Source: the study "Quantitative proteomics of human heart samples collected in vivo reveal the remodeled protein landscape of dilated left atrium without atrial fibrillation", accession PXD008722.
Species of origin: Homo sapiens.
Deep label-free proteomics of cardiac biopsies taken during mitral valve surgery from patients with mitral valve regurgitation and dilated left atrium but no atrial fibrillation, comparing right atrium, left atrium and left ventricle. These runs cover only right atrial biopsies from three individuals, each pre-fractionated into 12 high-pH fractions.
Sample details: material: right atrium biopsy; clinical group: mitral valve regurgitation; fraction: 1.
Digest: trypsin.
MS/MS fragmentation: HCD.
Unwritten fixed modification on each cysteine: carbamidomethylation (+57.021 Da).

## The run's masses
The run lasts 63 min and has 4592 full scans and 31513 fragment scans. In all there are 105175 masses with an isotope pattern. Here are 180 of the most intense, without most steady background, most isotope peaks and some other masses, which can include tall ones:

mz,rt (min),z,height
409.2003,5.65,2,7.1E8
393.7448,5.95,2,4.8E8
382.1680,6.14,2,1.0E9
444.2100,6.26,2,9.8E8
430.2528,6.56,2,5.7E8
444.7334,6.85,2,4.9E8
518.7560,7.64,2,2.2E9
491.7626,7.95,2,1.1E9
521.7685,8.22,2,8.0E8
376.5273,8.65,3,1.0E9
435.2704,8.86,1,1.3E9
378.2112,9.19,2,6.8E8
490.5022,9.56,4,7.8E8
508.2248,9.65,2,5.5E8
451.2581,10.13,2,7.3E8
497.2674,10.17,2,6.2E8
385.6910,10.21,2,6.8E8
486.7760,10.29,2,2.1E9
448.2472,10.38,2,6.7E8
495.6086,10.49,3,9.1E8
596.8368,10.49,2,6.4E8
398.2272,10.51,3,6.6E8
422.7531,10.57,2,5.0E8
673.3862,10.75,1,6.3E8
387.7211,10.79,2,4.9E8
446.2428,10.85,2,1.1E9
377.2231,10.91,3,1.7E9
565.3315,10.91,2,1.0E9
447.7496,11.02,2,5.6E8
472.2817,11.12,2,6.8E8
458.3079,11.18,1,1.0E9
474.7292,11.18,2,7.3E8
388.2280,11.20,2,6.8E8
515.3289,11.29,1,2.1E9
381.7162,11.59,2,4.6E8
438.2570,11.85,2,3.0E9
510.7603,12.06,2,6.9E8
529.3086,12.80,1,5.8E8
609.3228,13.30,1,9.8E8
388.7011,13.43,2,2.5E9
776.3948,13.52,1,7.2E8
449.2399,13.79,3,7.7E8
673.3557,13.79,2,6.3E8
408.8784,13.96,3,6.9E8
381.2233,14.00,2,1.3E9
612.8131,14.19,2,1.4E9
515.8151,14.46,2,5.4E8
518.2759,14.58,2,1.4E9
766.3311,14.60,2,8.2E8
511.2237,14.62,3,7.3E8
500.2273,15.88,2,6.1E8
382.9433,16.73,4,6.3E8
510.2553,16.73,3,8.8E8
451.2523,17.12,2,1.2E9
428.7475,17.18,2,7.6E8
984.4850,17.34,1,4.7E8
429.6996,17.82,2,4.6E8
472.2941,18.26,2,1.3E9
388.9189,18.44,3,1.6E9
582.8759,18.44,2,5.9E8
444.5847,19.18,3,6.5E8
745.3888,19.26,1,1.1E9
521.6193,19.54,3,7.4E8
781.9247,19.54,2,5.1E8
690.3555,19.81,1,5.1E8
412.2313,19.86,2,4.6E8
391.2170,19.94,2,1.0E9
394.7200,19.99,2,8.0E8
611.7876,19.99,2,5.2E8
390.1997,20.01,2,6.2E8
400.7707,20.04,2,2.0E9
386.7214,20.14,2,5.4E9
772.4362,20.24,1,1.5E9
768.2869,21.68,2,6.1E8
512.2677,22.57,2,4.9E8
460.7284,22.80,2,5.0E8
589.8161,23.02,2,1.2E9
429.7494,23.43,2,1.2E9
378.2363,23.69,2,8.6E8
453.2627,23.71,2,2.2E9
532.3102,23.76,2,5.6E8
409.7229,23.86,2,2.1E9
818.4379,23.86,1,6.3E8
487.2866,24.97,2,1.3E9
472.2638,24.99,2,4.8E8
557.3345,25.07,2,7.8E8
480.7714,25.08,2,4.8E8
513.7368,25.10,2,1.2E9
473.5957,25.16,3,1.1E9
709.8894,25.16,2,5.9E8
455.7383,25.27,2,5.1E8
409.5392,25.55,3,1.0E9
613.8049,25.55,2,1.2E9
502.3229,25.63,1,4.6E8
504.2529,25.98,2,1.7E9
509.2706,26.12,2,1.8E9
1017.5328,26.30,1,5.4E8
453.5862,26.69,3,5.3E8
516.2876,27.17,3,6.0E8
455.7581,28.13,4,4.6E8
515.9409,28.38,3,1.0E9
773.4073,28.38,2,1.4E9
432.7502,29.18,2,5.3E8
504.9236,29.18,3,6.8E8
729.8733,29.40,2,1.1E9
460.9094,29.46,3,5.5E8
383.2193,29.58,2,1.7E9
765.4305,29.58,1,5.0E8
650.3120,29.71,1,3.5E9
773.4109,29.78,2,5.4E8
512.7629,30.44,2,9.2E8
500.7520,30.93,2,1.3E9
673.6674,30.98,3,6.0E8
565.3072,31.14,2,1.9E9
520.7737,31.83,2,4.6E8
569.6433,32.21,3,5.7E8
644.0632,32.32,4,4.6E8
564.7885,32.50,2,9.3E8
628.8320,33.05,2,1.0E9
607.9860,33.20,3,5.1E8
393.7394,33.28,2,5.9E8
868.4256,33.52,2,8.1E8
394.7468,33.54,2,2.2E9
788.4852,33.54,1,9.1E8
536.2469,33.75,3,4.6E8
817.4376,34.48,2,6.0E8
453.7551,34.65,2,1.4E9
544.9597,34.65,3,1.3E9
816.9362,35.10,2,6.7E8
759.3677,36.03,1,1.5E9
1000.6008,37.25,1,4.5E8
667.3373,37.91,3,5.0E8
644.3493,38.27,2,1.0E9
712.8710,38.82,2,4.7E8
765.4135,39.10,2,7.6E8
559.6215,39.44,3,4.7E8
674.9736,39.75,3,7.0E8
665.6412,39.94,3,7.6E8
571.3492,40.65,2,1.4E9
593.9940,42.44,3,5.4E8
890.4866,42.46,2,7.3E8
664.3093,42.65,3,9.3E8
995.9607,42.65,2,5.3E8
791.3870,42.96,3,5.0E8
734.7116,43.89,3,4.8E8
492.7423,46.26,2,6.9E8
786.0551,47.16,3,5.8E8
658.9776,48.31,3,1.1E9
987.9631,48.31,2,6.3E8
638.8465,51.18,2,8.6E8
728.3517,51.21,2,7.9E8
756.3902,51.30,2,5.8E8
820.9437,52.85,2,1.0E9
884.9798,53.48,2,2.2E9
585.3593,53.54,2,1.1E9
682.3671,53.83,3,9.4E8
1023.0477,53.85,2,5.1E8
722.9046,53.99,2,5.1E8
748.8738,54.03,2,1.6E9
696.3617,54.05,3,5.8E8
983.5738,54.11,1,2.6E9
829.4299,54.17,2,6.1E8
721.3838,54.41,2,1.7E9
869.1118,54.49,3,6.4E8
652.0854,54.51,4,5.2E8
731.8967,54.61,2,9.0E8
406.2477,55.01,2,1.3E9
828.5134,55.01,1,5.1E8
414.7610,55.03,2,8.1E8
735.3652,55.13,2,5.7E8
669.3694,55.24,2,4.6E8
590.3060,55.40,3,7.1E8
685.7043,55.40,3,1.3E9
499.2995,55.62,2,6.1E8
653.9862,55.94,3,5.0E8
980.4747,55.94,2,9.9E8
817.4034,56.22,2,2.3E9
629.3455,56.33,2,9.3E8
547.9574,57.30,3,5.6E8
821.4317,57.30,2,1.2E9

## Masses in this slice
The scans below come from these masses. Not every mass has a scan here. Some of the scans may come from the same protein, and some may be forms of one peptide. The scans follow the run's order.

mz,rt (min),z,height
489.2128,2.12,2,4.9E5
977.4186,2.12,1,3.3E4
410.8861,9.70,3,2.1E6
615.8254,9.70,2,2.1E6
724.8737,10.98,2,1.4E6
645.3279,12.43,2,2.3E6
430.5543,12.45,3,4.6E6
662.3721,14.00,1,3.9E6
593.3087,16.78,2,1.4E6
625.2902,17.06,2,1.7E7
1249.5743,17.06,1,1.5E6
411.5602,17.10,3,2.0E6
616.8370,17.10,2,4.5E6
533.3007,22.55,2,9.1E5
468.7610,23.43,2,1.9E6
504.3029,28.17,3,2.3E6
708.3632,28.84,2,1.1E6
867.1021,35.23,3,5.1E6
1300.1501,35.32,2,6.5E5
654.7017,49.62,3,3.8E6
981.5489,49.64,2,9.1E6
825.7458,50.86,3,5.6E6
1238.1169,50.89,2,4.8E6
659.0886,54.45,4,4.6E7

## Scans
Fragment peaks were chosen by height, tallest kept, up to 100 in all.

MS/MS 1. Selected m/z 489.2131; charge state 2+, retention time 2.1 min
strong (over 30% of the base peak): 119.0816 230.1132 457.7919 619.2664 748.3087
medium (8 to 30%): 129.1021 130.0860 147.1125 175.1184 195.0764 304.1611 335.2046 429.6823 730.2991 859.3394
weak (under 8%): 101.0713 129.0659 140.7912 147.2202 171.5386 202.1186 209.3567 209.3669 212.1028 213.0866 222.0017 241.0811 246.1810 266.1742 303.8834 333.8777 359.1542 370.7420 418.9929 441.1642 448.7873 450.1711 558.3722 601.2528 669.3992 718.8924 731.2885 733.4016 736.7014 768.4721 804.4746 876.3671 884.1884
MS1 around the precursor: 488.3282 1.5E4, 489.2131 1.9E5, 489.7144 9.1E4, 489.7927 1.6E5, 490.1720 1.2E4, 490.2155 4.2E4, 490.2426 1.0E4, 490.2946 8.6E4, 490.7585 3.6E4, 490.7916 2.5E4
ID: TQEEGEER (firm, 99%)
Source protein: Diablo IAP-binding mitochondrial protein (DIABLO, Q9NR28)
Matched peaks:
y6	748.3087
b2	230.1132
y5	619.2664
y7-NH3	859.3394
y2	304.1611
y7-H2O 2+	429.6823
y1	175.1184
y6-H2O	730.2991
y5-H2O	601.2528
b2-H2O	212.1028
b2-NH3	213.0866
y6-NH3	731.2885
b3	359.1542
immonium Q	101.0713
a2	202.1186
y7	876.3671

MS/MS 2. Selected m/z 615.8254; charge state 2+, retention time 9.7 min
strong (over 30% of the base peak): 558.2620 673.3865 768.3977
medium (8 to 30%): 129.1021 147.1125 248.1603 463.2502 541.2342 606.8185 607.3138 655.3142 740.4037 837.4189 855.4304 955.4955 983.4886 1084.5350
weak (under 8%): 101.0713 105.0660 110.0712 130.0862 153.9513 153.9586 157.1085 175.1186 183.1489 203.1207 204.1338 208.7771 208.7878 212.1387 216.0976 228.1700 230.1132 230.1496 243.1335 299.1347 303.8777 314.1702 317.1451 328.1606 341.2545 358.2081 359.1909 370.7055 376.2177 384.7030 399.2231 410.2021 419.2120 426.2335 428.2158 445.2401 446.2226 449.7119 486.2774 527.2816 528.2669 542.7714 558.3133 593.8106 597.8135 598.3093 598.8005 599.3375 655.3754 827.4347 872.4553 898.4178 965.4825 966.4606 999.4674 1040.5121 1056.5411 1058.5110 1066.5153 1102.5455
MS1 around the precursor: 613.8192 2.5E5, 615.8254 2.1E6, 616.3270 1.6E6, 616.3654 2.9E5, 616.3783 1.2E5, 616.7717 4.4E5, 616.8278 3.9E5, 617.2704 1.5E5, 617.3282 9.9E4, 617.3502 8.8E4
ID: RQGTDPISQTK (firm, 99%)
Source protein: Kinesin light chain 4 (KLC4, Q9NSK0)
Matched peaks:
b5	558.2620
y6	673.3865
b7	768.3977
y2	248.1603
b9	983.4886
y4	463.2502
p-NH3 2+	607.3138
y1-H2O	129.1021
y1	147.1125
b8	855.4304
a7	740.4037
p-H2O 2+	606.8185
b6	655.3142
b8-H2O	837.4189
b10	1084.5350
a9	955.4955
b5-NH3	541.2342
b6 2+	328.1606
y1-NH3	130.0862
immonium Q	101.0713
a10	1056.5411
b8 2+	428.2158
y2-H2O	230.1496
SQ internal	216.0976
y3-NH3	359.1909
y3-H2O	358.2081
b10 2+	542.7714
b7 2+	384.7030
y3	376.2177
y6-H2O	655.3754
y4-H2O	445.2401
a8	827.4347
y4-NH3	446.2226
b9-NH3	966.4606
SQT internal	317.1451
b9-H2O	965.4825
PISQT internal	527.2816
PISQ internal	426.2335
QT internal	230.1132
b8-H2O 2+	419.2120
SQT-H2O internal	299.1347

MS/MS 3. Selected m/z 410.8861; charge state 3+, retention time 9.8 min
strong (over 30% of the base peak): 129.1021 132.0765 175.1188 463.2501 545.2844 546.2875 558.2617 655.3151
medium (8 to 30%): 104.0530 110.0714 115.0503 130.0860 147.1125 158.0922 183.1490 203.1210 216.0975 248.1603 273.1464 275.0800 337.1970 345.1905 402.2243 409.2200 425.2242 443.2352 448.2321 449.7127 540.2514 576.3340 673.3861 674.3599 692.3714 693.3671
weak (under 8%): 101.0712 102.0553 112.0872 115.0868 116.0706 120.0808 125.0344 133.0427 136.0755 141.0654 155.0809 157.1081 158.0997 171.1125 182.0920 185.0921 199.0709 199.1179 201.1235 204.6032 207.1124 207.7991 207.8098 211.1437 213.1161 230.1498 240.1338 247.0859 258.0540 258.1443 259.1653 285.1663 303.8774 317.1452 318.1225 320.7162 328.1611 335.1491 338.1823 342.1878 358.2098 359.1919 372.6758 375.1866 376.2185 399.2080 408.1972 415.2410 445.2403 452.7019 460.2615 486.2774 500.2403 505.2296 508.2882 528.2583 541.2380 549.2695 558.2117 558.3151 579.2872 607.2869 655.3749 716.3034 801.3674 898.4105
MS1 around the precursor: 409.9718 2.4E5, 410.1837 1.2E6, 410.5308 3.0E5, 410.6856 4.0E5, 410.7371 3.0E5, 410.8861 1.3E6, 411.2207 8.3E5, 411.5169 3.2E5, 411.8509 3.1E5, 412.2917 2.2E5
The same neutral mass as scan 2, at another charge and at about the same time. Recurring here: scan 2's b5, b6, b6 2+, y1, y2, y3, y4 and y6.
ID: RQGTDPISQTK (firm, 99%)
Source protein: Kinesin light chain 4 (KLC4, Q9NSK0)
Matched peaks:
b5	558.2617
y4	463.2501
y1-H2O	129.1021
b6	655.3151
y5	576.3340
y6 2+	337.1970
y1	147.1125
y2	248.1603
y6	673.3861
y1-NH3	130.0860
b4-H2O	425.2242
b5-H2O	540.2514
b4	443.2352
b3	342.1878
y2-H2O	230.1498
y4-H2O	445.2403
immonium R-NH3	112.0872
b5-NH3	541.2380
b2	285.1663
immonium Q	101.0712
a4	415.2410
y3	376.2185
y3-NH3	359.1919
y2-NH3 2+	116.0706
SQT internal	317.1452
b6 2+	328.1611
y6-H2O	655.3749
b4-H2O 2+	213.1161
y3-H2O	358.2098

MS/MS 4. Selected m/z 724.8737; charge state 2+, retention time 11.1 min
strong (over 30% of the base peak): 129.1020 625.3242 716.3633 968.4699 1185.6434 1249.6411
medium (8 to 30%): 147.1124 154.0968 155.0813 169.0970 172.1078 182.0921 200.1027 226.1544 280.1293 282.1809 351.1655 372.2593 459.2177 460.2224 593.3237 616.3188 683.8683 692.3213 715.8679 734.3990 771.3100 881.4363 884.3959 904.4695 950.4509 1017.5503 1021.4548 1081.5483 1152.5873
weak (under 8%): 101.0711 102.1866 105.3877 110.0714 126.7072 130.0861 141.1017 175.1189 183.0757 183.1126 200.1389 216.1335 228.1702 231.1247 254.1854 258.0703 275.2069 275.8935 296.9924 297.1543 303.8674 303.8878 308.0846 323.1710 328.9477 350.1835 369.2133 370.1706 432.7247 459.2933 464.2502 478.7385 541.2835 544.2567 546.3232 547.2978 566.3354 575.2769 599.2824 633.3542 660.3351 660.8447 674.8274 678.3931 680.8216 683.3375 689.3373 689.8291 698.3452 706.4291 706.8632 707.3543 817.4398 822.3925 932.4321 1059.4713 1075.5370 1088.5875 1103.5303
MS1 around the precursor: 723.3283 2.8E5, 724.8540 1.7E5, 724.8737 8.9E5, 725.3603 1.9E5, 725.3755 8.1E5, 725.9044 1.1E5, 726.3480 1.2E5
ID: QAPALSM[Oxidation]TSSSPKK (firm, 99%)
Source protein: Nascent polypeptide-associated complex subunit alpha, muscle-specific form (NACA, E9PAV3)
Matched peaks:
y12 2+	625.3242
y12	1249.6411
y9	968.4699
p-NH3 2+	716.3633
y12-CH4SO	1185.6434
y1-H2O	129.1020
a2	172.1078
p-H2O 2+	715.8679
b2-H2O	182.0921
AP internal	169.0970
b4-NH3	351.1655
y10	1081.5483
y9-CH4SO	904.4695
b2	200.1027
b3-NH3	280.1293
y12-CH4SO 2+	593.3237
y11	1152.5873
y3	372.2593
PK internal	226.1544
y8	881.4363
y10-CH4SO	1017.5503
PAL internal	282.1809
y1	147.1124
y7	734.3990
y9-H2O	950.4509
y8-CH4SO	817.4398
AP-CO internal	141.1017
y1-NH3	130.0861
y6	633.3542
y11-CH4SO	1088.5875
y13 2+	660.8447
y5	546.3232
b5-NH3	464.2502
b4-H2O	350.1835
b2-NH3	183.0757
y4	459.2933
b11-H2O	1059.4713
a1	101.0711
PALS internal	369.2133
y10 2+	541.2835
y2	275.2069
b3	297.1543

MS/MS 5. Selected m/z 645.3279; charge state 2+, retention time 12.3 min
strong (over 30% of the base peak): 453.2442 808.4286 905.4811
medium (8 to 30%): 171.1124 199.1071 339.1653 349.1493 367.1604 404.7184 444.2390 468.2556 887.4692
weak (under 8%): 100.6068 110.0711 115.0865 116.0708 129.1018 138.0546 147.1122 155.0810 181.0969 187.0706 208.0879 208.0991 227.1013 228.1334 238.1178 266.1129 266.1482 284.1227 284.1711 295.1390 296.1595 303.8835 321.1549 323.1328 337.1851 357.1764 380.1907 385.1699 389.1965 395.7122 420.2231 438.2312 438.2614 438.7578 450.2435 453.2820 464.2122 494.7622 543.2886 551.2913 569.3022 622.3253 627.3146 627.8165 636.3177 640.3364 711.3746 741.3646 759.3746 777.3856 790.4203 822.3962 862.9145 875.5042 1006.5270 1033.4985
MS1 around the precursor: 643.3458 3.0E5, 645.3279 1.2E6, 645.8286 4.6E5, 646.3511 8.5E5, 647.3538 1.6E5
ID: EGPTPPAATPSHK (firm, 99%)
Source protein: Nascent polypeptide-associated complex subunit alpha, muscle-specific form (NACA, E9PAV3)
Matched peaks:
y9	905.4811
y9 2+	453.2442
y8	808.4286
PT-CO internal	171.1124
y4	468.2556
b4-H2O	367.1604
y9-H2O 2+	444.2390
y8 2+	404.7184
y9-H2O	887.4692
PT internal	199.1071
PT-H2O internal	181.0969
y7	711.3746
y10	1006.5270
b3-H2O	266.1129
y6	640.3364
y5	569.3022
y1-H2O	129.1018
b4	385.1699
b5-H2O	464.2122
PPAAT internal	438.2312
y2	284.1711
y1	147.1122
y8-H2O	790.4203
b3	284.1227
y4-H2O	450.2435
immonium H	110.0711
p-H2O 2+	636.3177
y8-H2O 2+	395.7122
y10-H2O 2+	494.7622
y6-H2O	622.3253
PPA internal	266.1482
y5-H2O	551.2913
b2	187.0706
y11-H2O 2+	543.2886
b9	822.3962
a4	357.1764
PPAA internal	337.1851
GP internal	155.0810
PTP internal	296.1595

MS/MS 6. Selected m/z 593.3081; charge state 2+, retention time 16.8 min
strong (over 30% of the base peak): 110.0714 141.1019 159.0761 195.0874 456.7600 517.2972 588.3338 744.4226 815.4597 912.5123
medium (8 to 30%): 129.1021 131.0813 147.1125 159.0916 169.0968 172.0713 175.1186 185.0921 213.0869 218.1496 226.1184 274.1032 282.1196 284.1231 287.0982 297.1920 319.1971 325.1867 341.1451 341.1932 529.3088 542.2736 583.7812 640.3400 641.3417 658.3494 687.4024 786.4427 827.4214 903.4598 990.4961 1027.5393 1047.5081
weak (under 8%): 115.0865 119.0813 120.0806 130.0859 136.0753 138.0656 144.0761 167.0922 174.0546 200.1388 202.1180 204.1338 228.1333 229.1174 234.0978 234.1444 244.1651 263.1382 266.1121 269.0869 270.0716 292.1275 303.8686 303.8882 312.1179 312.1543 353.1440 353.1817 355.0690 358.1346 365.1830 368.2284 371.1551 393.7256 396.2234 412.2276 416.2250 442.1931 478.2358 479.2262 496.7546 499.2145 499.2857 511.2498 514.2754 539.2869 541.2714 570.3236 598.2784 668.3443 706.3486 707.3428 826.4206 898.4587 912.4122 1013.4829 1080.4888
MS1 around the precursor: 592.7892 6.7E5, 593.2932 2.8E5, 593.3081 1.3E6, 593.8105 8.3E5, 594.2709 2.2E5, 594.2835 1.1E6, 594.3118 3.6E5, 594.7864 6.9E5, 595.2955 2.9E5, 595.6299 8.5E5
ID: SADPAGVAPTTAK (firm, 99%)
Source protein: Nascent polypeptide-associated complex subunit alpha, muscle-specific form (NACA, E9PAV3)
Matched peaks:
y8	744.4226
y10 2+	456.7600
y6	588.3338
y9	815.4597
y5	517.2972
y10	912.5123
b2	159.0761
PA-CO internal	141.1019
a2	131.0813
PA internal	169.0968
b3	274.1032
y1-H2O	129.1021
y7	687.4024
y1	147.1125
PAG internal	226.1184
DP-CO internal	185.0921
DP internal	213.0869
PAGV internal	325.1867
ADP internal	284.1231
DPAG internal	341.1451
y2	218.1496
y3	319.1971
y11	1027.5393
y1-NH3	130.0859
PAGVA internal	396.2234
y5-H2O	499.2857
b4	371.1551
AGV internal	228.1333
y6-H2O	570.3236
y11 2+	514.2754
b5	442.1931
b6	499.2145
b7	598.2784
y2-H2O	200.1388
b4-H2O	353.1440

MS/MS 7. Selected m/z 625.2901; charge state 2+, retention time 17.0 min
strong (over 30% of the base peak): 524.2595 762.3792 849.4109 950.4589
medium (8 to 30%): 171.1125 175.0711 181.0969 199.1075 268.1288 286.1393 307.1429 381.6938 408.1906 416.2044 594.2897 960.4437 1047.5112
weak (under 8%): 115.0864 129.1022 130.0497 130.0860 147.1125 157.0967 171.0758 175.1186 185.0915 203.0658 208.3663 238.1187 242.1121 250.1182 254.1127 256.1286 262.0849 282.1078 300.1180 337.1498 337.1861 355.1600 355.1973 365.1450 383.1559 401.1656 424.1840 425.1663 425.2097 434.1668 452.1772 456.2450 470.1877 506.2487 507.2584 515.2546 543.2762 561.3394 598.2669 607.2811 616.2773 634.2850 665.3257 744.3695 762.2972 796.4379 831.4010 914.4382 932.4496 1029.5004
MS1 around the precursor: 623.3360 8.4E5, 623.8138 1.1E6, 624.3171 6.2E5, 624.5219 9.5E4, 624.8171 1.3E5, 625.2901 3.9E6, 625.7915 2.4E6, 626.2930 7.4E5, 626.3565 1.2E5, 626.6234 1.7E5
ID: DSPTSPASVTCK (firm, 99%)
Source protein: Nascent polypeptide-associated complex subunit alpha, muscle-specific form (NACA, E9PAV3)
Matched peaks:
y7	762.3792
y8	849.4109
y10 2+	524.2595
y9	950.4589
SPT-H2O internal	268.1288
PT internal	199.1075
y3	408.1906
PT-CO internal	171.1125
y10	1047.5112
y8-H2O 2+	416.2044
y5	594.2897
a2	175.0711
PT-H2O internal	181.0969
y7 2+	381.6938
y2	307.1429
SPT internal	286.1393
y4	507.2584
y6	665.3257
b5-H2O	470.1877
y10-H2O 2+	515.2546
b2	203.0658
b3-H2O	282.1078
b4-H2O	383.1559
y8 2+	425.2097
y8-H2O	831.4010
y1-H2O	129.1022
y1	147.1125
y7-H2O	744.3695
p-H2O 2+	616.2773
SPA-H2O internal	238.1187
y9-H2O	932.4496
b4	401.1656
SP internal	185.0915
SPA internal	256.1286
b3	300.1180
PASVT internal	456.2450
y10-H2O	1029.5004
y1-NH3	130.0860
TC internal	262.0849
PASV internal	355.1973
SP-CO internal	157.0967

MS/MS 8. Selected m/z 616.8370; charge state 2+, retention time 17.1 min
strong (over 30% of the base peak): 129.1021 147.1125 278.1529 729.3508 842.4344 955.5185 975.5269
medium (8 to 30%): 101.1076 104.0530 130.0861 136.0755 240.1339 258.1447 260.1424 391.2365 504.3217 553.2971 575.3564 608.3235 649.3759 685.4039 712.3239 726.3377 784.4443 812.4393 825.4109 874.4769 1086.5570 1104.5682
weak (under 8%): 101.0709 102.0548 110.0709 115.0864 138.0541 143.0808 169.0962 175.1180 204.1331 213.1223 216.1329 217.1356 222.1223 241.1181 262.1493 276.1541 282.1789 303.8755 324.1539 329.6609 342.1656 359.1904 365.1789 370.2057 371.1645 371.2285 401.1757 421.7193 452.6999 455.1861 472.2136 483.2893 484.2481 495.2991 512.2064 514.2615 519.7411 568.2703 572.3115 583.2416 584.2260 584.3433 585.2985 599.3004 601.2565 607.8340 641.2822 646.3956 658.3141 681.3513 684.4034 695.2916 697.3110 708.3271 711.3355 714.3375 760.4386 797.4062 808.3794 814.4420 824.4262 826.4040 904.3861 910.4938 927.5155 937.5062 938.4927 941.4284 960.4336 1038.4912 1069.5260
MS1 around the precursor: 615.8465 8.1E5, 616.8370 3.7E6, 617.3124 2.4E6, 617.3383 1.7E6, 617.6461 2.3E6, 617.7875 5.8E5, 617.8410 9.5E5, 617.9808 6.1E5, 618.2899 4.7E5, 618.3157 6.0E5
ID: KETNNAAIIMK (firm, 99%)
Source protein: Glia maturation factor beta (GMFB, P60983)
Matched peaks:
y1-H2O	129.1021
b8	842.4344
y1	147.1125
y2	278.1529
y9	975.5269
b7	729.3508
b9	955.5185
y10	1104.5682
y1-NH3	130.0861
y3	391.2365
b2-H2O	240.1339
immonium M	104.0530
b8-NH3	825.4109
b2	258.1447
p-NH3 2+	608.3235
b7-NH3	712.3239
b10	1086.5570
y8	874.4769
y4	504.3217
y2-H2O	260.1424
y5	575.3564
a1	101.1076
y6	646.3956
b9-NH3	938.4927
b6 2+	329.6609
y7	760.4386
a8	814.4420
b6	658.3141
b8-H2O	824.4262
b2-NH3	241.1181
b7 2+	365.1789
b3-NH3	342.1656
p-H2O 2+	607.8340
b9-H2O	937.5062
immonium E	102.0548
AA-CO internal	115.0864
b8 2+	421.7193
b7-H2O	711.3355
b3	359.1904
TNNA internal	401.1757
b6-NH3	641.2822
NNAA internal	371.1645
b10-NH3	1069.5260
NAAI internal	370.2057
AA internal	143.0808
Probable second peptide in the scan: GIRPAPGYPSQPDHTEK, charge 3, m/z 617.31; its peaks: y2 276.1541, b5 495.2991, y4 514.2615, b7 649.3759, y6 726.3377, b8 812.4393, y8 941.4284

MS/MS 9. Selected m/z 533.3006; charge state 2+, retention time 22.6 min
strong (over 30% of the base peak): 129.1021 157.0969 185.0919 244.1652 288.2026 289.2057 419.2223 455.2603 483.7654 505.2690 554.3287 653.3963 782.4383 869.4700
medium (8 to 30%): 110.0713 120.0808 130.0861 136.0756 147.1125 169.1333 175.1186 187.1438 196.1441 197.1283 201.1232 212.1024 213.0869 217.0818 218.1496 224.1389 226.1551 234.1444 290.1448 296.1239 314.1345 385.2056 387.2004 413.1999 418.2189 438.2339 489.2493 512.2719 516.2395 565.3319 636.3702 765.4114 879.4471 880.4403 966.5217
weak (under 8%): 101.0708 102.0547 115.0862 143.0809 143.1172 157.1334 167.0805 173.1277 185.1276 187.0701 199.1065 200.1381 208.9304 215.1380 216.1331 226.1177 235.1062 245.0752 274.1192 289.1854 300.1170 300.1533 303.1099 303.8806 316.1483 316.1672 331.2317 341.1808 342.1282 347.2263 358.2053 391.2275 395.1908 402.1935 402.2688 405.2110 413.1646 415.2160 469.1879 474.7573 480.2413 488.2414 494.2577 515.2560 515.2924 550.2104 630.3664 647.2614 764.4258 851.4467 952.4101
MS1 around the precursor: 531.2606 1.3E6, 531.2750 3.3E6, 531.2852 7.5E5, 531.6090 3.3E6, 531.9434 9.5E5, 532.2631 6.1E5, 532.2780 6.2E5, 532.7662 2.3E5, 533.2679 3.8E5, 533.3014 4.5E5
ID: VPSEVVPNPK (firm, 99%)
Source protein: Nascent polypeptide-associated complex subunit alpha, muscle-specific form (NACA, E9PAV3)
Matched peaks:
y8	869.4700
y9 2+	483.7654
y4	455.2603
y1-H2O	129.1021
y2	244.1652
y7	782.4383
y5	554.3287
y6	653.3963
y1	147.1125
a2	169.1333
b4	413.1999
PSE internal	314.1345
b2	197.1283
y9	966.5217
PSE-H2O internal	296.1239
b5	512.2719
y1-NH3	130.0861
y6-NH3	636.3702
SE internal	217.0818
PN internal	212.1024
y4-NH3	438.2339
y7-NH3	765.4114
y2-H2O	226.1551
a4	385.2056
immonium E	102.0547
SEV internal	316.1483
y9-H2O 2+	474.7573
y3	358.2053
y3-NH3	341.1808
y7-H2O	764.4258
b5-H2O	494.2577
b4-H2O	395.1908
SEVV internal	415.2160
Probable second peptide in the scan: SPDEAYAIAK, charge 2, m/z 532.77; its peaks: b2 185.0919, y2 218.1496, b3 300.1170, y3 331.2317, y4 402.2688, y5 565.3319, y8 880.4403

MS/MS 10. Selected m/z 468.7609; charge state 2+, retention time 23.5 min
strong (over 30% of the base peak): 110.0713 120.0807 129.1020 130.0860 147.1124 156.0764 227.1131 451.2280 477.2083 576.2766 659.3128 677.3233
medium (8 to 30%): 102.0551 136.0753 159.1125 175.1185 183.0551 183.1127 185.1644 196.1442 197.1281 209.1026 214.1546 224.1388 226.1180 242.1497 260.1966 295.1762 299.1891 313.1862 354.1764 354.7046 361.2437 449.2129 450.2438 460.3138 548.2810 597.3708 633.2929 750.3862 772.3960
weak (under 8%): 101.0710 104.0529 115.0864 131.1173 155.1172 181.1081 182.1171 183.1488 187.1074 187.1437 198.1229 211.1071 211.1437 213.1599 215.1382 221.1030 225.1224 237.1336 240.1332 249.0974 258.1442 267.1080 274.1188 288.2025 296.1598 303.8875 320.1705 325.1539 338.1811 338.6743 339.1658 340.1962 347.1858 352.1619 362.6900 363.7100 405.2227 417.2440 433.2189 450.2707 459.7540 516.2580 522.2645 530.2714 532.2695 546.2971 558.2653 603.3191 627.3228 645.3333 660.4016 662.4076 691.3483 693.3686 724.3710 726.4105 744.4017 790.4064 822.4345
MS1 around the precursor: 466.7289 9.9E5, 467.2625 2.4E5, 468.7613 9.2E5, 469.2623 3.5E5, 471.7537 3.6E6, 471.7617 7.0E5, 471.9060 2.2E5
ID: [Gln->pyro-Glu]-QVEHVTIK (firm, 99%)
Source protein: Laforin (EPM2A, O95278)
Matched peaks:
immonium H	110.0713
y1	147.1124
y1-H2O	129.1020
b4	477.2083
y1-NH3	130.0860
b6-H2O	659.3128
b6	677.3233
b5	576.2766
a2	183.1127
a4	449.2129
y3	361.2437
immonium E	102.0551
a5	548.2810
y4	460.3138
y5 2+	299.1891
b7-H2O	772.3960
y5	597.3708
y2	260.1966
y6-H2O 2+	354.7046
y6	726.4105
p-H2O 2+	459.7540
immonium Q	101.0710
b2	211.1071
b7	790.4064
HVT internal	338.1811
b6 2+	339.1658
HVT-H2O internal	320.1705
y6 2+	363.7100
b5-H2O	558.2653

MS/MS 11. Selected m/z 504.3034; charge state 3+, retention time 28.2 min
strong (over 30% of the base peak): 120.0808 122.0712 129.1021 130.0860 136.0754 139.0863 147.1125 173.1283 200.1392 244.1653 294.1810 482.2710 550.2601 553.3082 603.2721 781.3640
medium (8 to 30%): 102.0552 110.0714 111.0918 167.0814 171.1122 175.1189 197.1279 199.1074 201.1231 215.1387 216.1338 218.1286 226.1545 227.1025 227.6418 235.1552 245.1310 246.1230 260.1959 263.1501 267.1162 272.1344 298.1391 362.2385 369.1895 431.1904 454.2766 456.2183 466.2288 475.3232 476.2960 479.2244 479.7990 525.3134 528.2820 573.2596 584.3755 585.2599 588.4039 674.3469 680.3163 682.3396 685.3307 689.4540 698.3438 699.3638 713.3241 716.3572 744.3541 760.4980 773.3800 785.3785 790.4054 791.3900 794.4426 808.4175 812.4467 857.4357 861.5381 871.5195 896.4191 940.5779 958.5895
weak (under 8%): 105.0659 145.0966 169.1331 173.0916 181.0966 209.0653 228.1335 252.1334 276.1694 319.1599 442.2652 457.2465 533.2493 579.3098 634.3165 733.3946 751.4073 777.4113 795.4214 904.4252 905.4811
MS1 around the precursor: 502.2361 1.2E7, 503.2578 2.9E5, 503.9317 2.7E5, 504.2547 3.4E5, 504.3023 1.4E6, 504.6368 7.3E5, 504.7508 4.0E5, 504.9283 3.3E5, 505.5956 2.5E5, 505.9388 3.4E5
ID: RDPIAPTATLLSKK (firm, 99%)
Source protein: Nascent polypeptide-associated complex subunit alpha, muscle-specific form (NACA, E9PAV3)
Matched peaks:
b5	553.3082
y1-H2O	129.1021
y1	147.1125
y1-NH3	130.0860
b4	482.2710
a5	525.3134
y6	689.4540
y7	760.4980
y9 2+	479.7990
b2	272.1344
y8	861.5381
y4	475.3232
y9	958.5895
a4	454.2766
b3	369.1895
y5	588.4039
y3	362.2385
y9-H2O	940.5779
b7-H2O	733.3946
b7	751.4073
b9-H2O	905.4811

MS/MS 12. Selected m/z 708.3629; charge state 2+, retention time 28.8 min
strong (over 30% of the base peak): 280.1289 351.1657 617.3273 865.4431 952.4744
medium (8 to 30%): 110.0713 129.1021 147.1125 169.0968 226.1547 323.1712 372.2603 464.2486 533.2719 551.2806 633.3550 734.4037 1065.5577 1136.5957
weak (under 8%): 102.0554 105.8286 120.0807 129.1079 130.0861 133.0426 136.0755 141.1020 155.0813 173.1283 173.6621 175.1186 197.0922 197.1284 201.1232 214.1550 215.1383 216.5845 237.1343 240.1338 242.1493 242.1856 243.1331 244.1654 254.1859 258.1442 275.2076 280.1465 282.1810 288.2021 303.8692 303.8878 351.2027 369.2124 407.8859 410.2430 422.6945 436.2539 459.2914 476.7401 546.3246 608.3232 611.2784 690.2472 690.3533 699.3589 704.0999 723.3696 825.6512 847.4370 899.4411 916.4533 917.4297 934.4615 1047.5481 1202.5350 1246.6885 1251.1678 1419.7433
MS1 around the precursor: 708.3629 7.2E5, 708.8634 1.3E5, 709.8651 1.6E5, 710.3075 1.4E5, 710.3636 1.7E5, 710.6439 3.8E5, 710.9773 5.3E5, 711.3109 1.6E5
Compared with scan 4, this peptide measures about 33.02 Da lighter. Shared peaks include scan 4's y1, y2, y3, y4, y5, y6 and y7.
ID: [Gln->pyro-Glu]-QAPALSMTSSSPKK (firm, 99%)
Source protein: Nascent polypeptide-associated complex subunit alpha, muscle-specific form (NACA, E9PAV3)
Matched peaks:
y9	952.4744
b4	351.1657
b3	280.1289
y8	865.4431
y12 2+	617.3273
y10	1065.5577
y7	734.4037
y1-H2O	129.1021
AP internal	169.0968
y3	372.2603
y6	633.3550
b5	464.2486
y11	1136.5957
PK internal	226.1547
a4	323.1712
y1	147.1125
b6	551.2806
b6-H2O	533.2719
y9-H2O	934.4615
a5	436.2539
y4	459.2914
AP-CO internal	141.1020
PAL internal	282.1810
y1-NH3	130.0861
PALS internal	369.2124
y12-H2O 2+	608.3232
y5	546.3246
p-H2O 2+	699.3589
LS internal	201.1232
LS-CO internal	173.1283
y8-H2O	847.4370
y10-H2O	1047.5481
y9 2+	476.7401
y2	275.2076
a2	155.0813
APA internal	240.1338

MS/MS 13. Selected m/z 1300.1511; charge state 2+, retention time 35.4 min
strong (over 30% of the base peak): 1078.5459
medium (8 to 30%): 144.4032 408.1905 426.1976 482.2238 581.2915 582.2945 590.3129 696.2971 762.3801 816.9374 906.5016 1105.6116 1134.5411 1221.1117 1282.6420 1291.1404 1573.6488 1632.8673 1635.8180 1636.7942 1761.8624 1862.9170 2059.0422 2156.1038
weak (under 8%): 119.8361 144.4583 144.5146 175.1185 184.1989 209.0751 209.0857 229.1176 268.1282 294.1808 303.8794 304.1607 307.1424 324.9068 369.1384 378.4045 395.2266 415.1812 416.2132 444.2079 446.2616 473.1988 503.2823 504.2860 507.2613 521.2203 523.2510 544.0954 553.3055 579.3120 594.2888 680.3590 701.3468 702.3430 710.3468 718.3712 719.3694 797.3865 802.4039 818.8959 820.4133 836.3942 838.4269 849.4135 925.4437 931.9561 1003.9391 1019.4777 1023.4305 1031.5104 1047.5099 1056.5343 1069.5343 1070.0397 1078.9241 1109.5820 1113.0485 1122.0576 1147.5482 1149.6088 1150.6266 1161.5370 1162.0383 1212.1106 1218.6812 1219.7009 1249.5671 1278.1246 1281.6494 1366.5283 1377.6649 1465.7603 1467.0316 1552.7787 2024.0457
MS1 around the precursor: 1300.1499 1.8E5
Against scan 7, this peptide measures about 1349.72 Da heavier. The peaks in common include that scan's y2, y3, y4, y5, y7, y8 and y10. Moved by the same mass: that scan's b2 to 1552.7787 (b16 here).
ID: GTPTSPPVTPSSLKDSPTSPASVTCK (firm, 99%)
Source protein: Nascent polypeptide-associated complex subunit alpha, muscle-specific form (NACA, E9PAV3)
Matched peaks:
y21 2+	1078.5459
y24 2+	1221.1117
y17	1761.8624
y7	762.3801
y11	1134.5411
p-H2O 2+	1291.1404
y3	408.1905
y21	2156.1038
b5-H2O	426.1976
y18	1862.9170
y20	2059.0422
y22 2+	1122.0576
b9	838.4269
b8-H2O	719.3694
y10	1047.5099
y21-NH3 2+	1070.0397
b9-H2O	820.4133
y5	594.2888
b5	444.2079
y21-H2O 2+	1069.5343
PTSPPV internal	579.3120
y12	1249.5671
b15	1465.7603
y24-H2O 2+	1212.1106
PPV internal	294.1808
PPVT internal	395.2266
y22-H2O 2+	1113.0485
y8	849.4135
y4	507.2613
b16	1552.7787
b6-H2O	523.2510
y2	307.1424
y18 2+	931.9561
y13	1377.6649
a5	416.2132

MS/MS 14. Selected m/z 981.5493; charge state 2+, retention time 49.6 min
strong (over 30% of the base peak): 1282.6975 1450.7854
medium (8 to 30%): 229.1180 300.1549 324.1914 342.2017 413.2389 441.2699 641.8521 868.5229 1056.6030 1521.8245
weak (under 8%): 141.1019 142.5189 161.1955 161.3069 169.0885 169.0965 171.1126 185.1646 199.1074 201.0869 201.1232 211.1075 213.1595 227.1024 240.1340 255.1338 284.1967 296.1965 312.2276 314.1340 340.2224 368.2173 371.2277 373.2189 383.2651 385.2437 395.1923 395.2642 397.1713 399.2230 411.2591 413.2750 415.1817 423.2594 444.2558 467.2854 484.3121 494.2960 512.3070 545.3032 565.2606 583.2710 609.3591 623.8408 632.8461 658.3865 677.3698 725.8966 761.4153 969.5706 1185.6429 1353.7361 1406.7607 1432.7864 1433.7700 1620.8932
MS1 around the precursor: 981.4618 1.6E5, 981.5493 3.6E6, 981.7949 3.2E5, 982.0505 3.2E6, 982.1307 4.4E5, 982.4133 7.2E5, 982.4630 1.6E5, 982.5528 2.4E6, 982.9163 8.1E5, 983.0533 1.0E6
ID: EVLVAPAPESTPIITAPTR (firm, 99%)
Source protein: Nascent polypeptide-associated complex subunit alpha, muscle-specific form (NACA, E9PAV3)
Matched peaks:
y14	1450.7854
y12	1282.6975
b3	342.2017
y15	1521.8245
y12 2+	641.8521
b2	229.1180
y8	868.5229
b4	441.2699
y10	1056.6030
b3-H2O	324.1914
y13	1353.7361
y15 2+	761.4153
y14 2+	725.8966
VL internal	213.1595
a2	201.1232
b4-H2O	423.2594
y5	545.3032
STPI internal	399.2230
b5	512.3070
a4	413.2750
AP internal	169.0965
y3	373.2189
y9	969.5706
a5	484.3121
VL-CO internal	185.1646
y16	1620.8932
PE internal	227.1024
y4	444.2558
LVA internal	284.1967
y6	658.3865
AP-CO internal	141.1019
y11	1185.6429
PEST internal	415.1817
y12-H2O 2+	632.8461
APA internal	240.1340
y13 2+	677.3698
b2-H2O	211.1075
b5-H2O	494.2960
PAPE internal	395.1923
VA internal	171.1126
VLV internal	312.2276
VLVA internal	383.2651
y14-NH3	1433.7700
PAPEST internal	583.2710
TP internal	199.1074
PES internal	314.1340
y14-H2O	1432.7864
b6	609.3591

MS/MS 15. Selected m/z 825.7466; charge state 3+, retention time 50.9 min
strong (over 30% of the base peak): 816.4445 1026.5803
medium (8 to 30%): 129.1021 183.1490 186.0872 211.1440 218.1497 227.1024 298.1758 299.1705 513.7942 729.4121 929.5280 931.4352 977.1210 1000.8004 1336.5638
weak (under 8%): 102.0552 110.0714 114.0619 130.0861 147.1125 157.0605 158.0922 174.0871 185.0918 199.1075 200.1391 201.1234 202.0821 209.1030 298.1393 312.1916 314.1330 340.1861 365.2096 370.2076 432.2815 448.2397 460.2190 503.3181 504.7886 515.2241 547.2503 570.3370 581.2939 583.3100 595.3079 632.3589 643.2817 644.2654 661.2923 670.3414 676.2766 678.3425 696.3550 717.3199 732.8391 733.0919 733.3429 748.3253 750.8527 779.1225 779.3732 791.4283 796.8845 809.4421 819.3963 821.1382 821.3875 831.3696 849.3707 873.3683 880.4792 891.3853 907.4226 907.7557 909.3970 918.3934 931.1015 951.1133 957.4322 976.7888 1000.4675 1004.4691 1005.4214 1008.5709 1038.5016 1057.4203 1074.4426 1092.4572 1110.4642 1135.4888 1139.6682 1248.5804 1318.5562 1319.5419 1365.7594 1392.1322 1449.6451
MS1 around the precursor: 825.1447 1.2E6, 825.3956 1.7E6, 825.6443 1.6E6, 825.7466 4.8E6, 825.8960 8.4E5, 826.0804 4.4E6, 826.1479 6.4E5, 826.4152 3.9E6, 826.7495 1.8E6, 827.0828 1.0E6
ID: NSPSFQSTSSSPEIPLSPEATLAK (firm, 99%)
Source protein: Nascent polypeptide-associated complex subunit alpha, muscle-specific form (NACA, E9PAV3)
Matched peaks:
y10	1026.5803
y8	816.4445
y7	729.4121
PE internal	227.1024
y10 2+	513.7942
IP-CO internal	183.1490
y2	218.1497
y9	929.5280
IP internal	211.1440
b13	1336.5638
PLS internal	298.1758
y1-H2O	129.1021
y1	147.1125
PSFQ internal	460.2190
b11-H2O	1092.4572
PEI internal	340.1861
b11	1110.4642
PE-CO internal	199.1075
y1-NH3	130.0861
b6	661.2923
b2	202.0821
y5	503.3181
y13	1365.7594
y11	1139.6682
y10-H2O 2+	504.7886
y10-H2O	1008.5709
SPE internal	314.1330
a2	174.0871
b6-NH3	644.2654
SP internal	185.0918
immonium E	102.0552
y4	432.2815
b13-H2O	1318.5562
PEA internal	298.1393
PSFQS internal	547.2503
b13-NH3	1319.5419
b5-H2O	515.2241
PLSPEA internal	595.3079
b8	849.3707
PEATLA internal	583.3100
y6	632.3589
b10-H2O	1005.4214
b9-H2O	918.3934
y2-NH3	201.1234
y7 2+	365.2096
b7	748.3253
y2-H2O	200.1391
b14	1449.6451
b6-H2O	643.2817
y11 2+	570.3370

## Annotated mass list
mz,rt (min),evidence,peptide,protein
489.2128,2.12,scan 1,TQEEGEER,DIABLO
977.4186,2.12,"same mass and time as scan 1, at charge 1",TQEEGEER,DIABLO
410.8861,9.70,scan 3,RQGTDPISQTK,KLC4
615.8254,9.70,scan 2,RQGTDPISQTK,KLC4
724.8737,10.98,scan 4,QAPALSM[Oxidation]TSSSPKK,NACA
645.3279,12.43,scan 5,EGPTPPAATPSHK,NACA
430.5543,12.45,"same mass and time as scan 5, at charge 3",EGPTPPAATPSHK,NACA
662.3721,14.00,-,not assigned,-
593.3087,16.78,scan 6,SADPAGVAPTTAK,NACA
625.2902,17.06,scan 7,DSPTSPASVTCK,NACA
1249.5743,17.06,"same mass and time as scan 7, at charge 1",DSPTSPASVTCK,NACA
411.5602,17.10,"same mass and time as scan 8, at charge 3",KETNNAAIIMK,GMFB
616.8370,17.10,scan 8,KETNNAAIIMK,GMFB
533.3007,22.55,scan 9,VPSEVVPNPK,NACA
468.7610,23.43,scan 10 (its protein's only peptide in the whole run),[Gln->pyro-Glu]-QVEHVTIK,EPM2A (rests on one peptide)
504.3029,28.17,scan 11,RDPIAPTATLLSKK,NACA
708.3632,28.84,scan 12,[Gln->pyro-Glu]-QAPALSMTSSSPKK,NACA
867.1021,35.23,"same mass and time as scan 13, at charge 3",GTPTSPPVTPSSLKDSPTSPASVTCK,NACA
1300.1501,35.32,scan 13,GTPTSPPVTPSSLKDSPTSPASVTCK,NACA
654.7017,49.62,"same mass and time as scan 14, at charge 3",EVLVAPAPESTPIITAPTR,NACA
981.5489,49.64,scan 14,EVLVAPAPESTPIITAPTR,NACA
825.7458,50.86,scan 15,NSPSFQSTSSSPEIPLSPEATLAK,NACA
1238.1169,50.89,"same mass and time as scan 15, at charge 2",NSPSFQSTSSSPEIPLSPEATLAK,NACA
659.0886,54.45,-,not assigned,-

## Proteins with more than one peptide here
- Scans 4, 5, 6, 7, 9, 11, 12, 13, 14 and 15: 9 peptides of Nascent polypeptide-associated complex subunit alpha, muscle-specific form (NACA, E9PAV3). These scans cover residues 191-200, 569-592, 652-664, 907-920, 1367-1379, 1524-1537, 1635-1660 and 1683-1701 of its 2078 residues.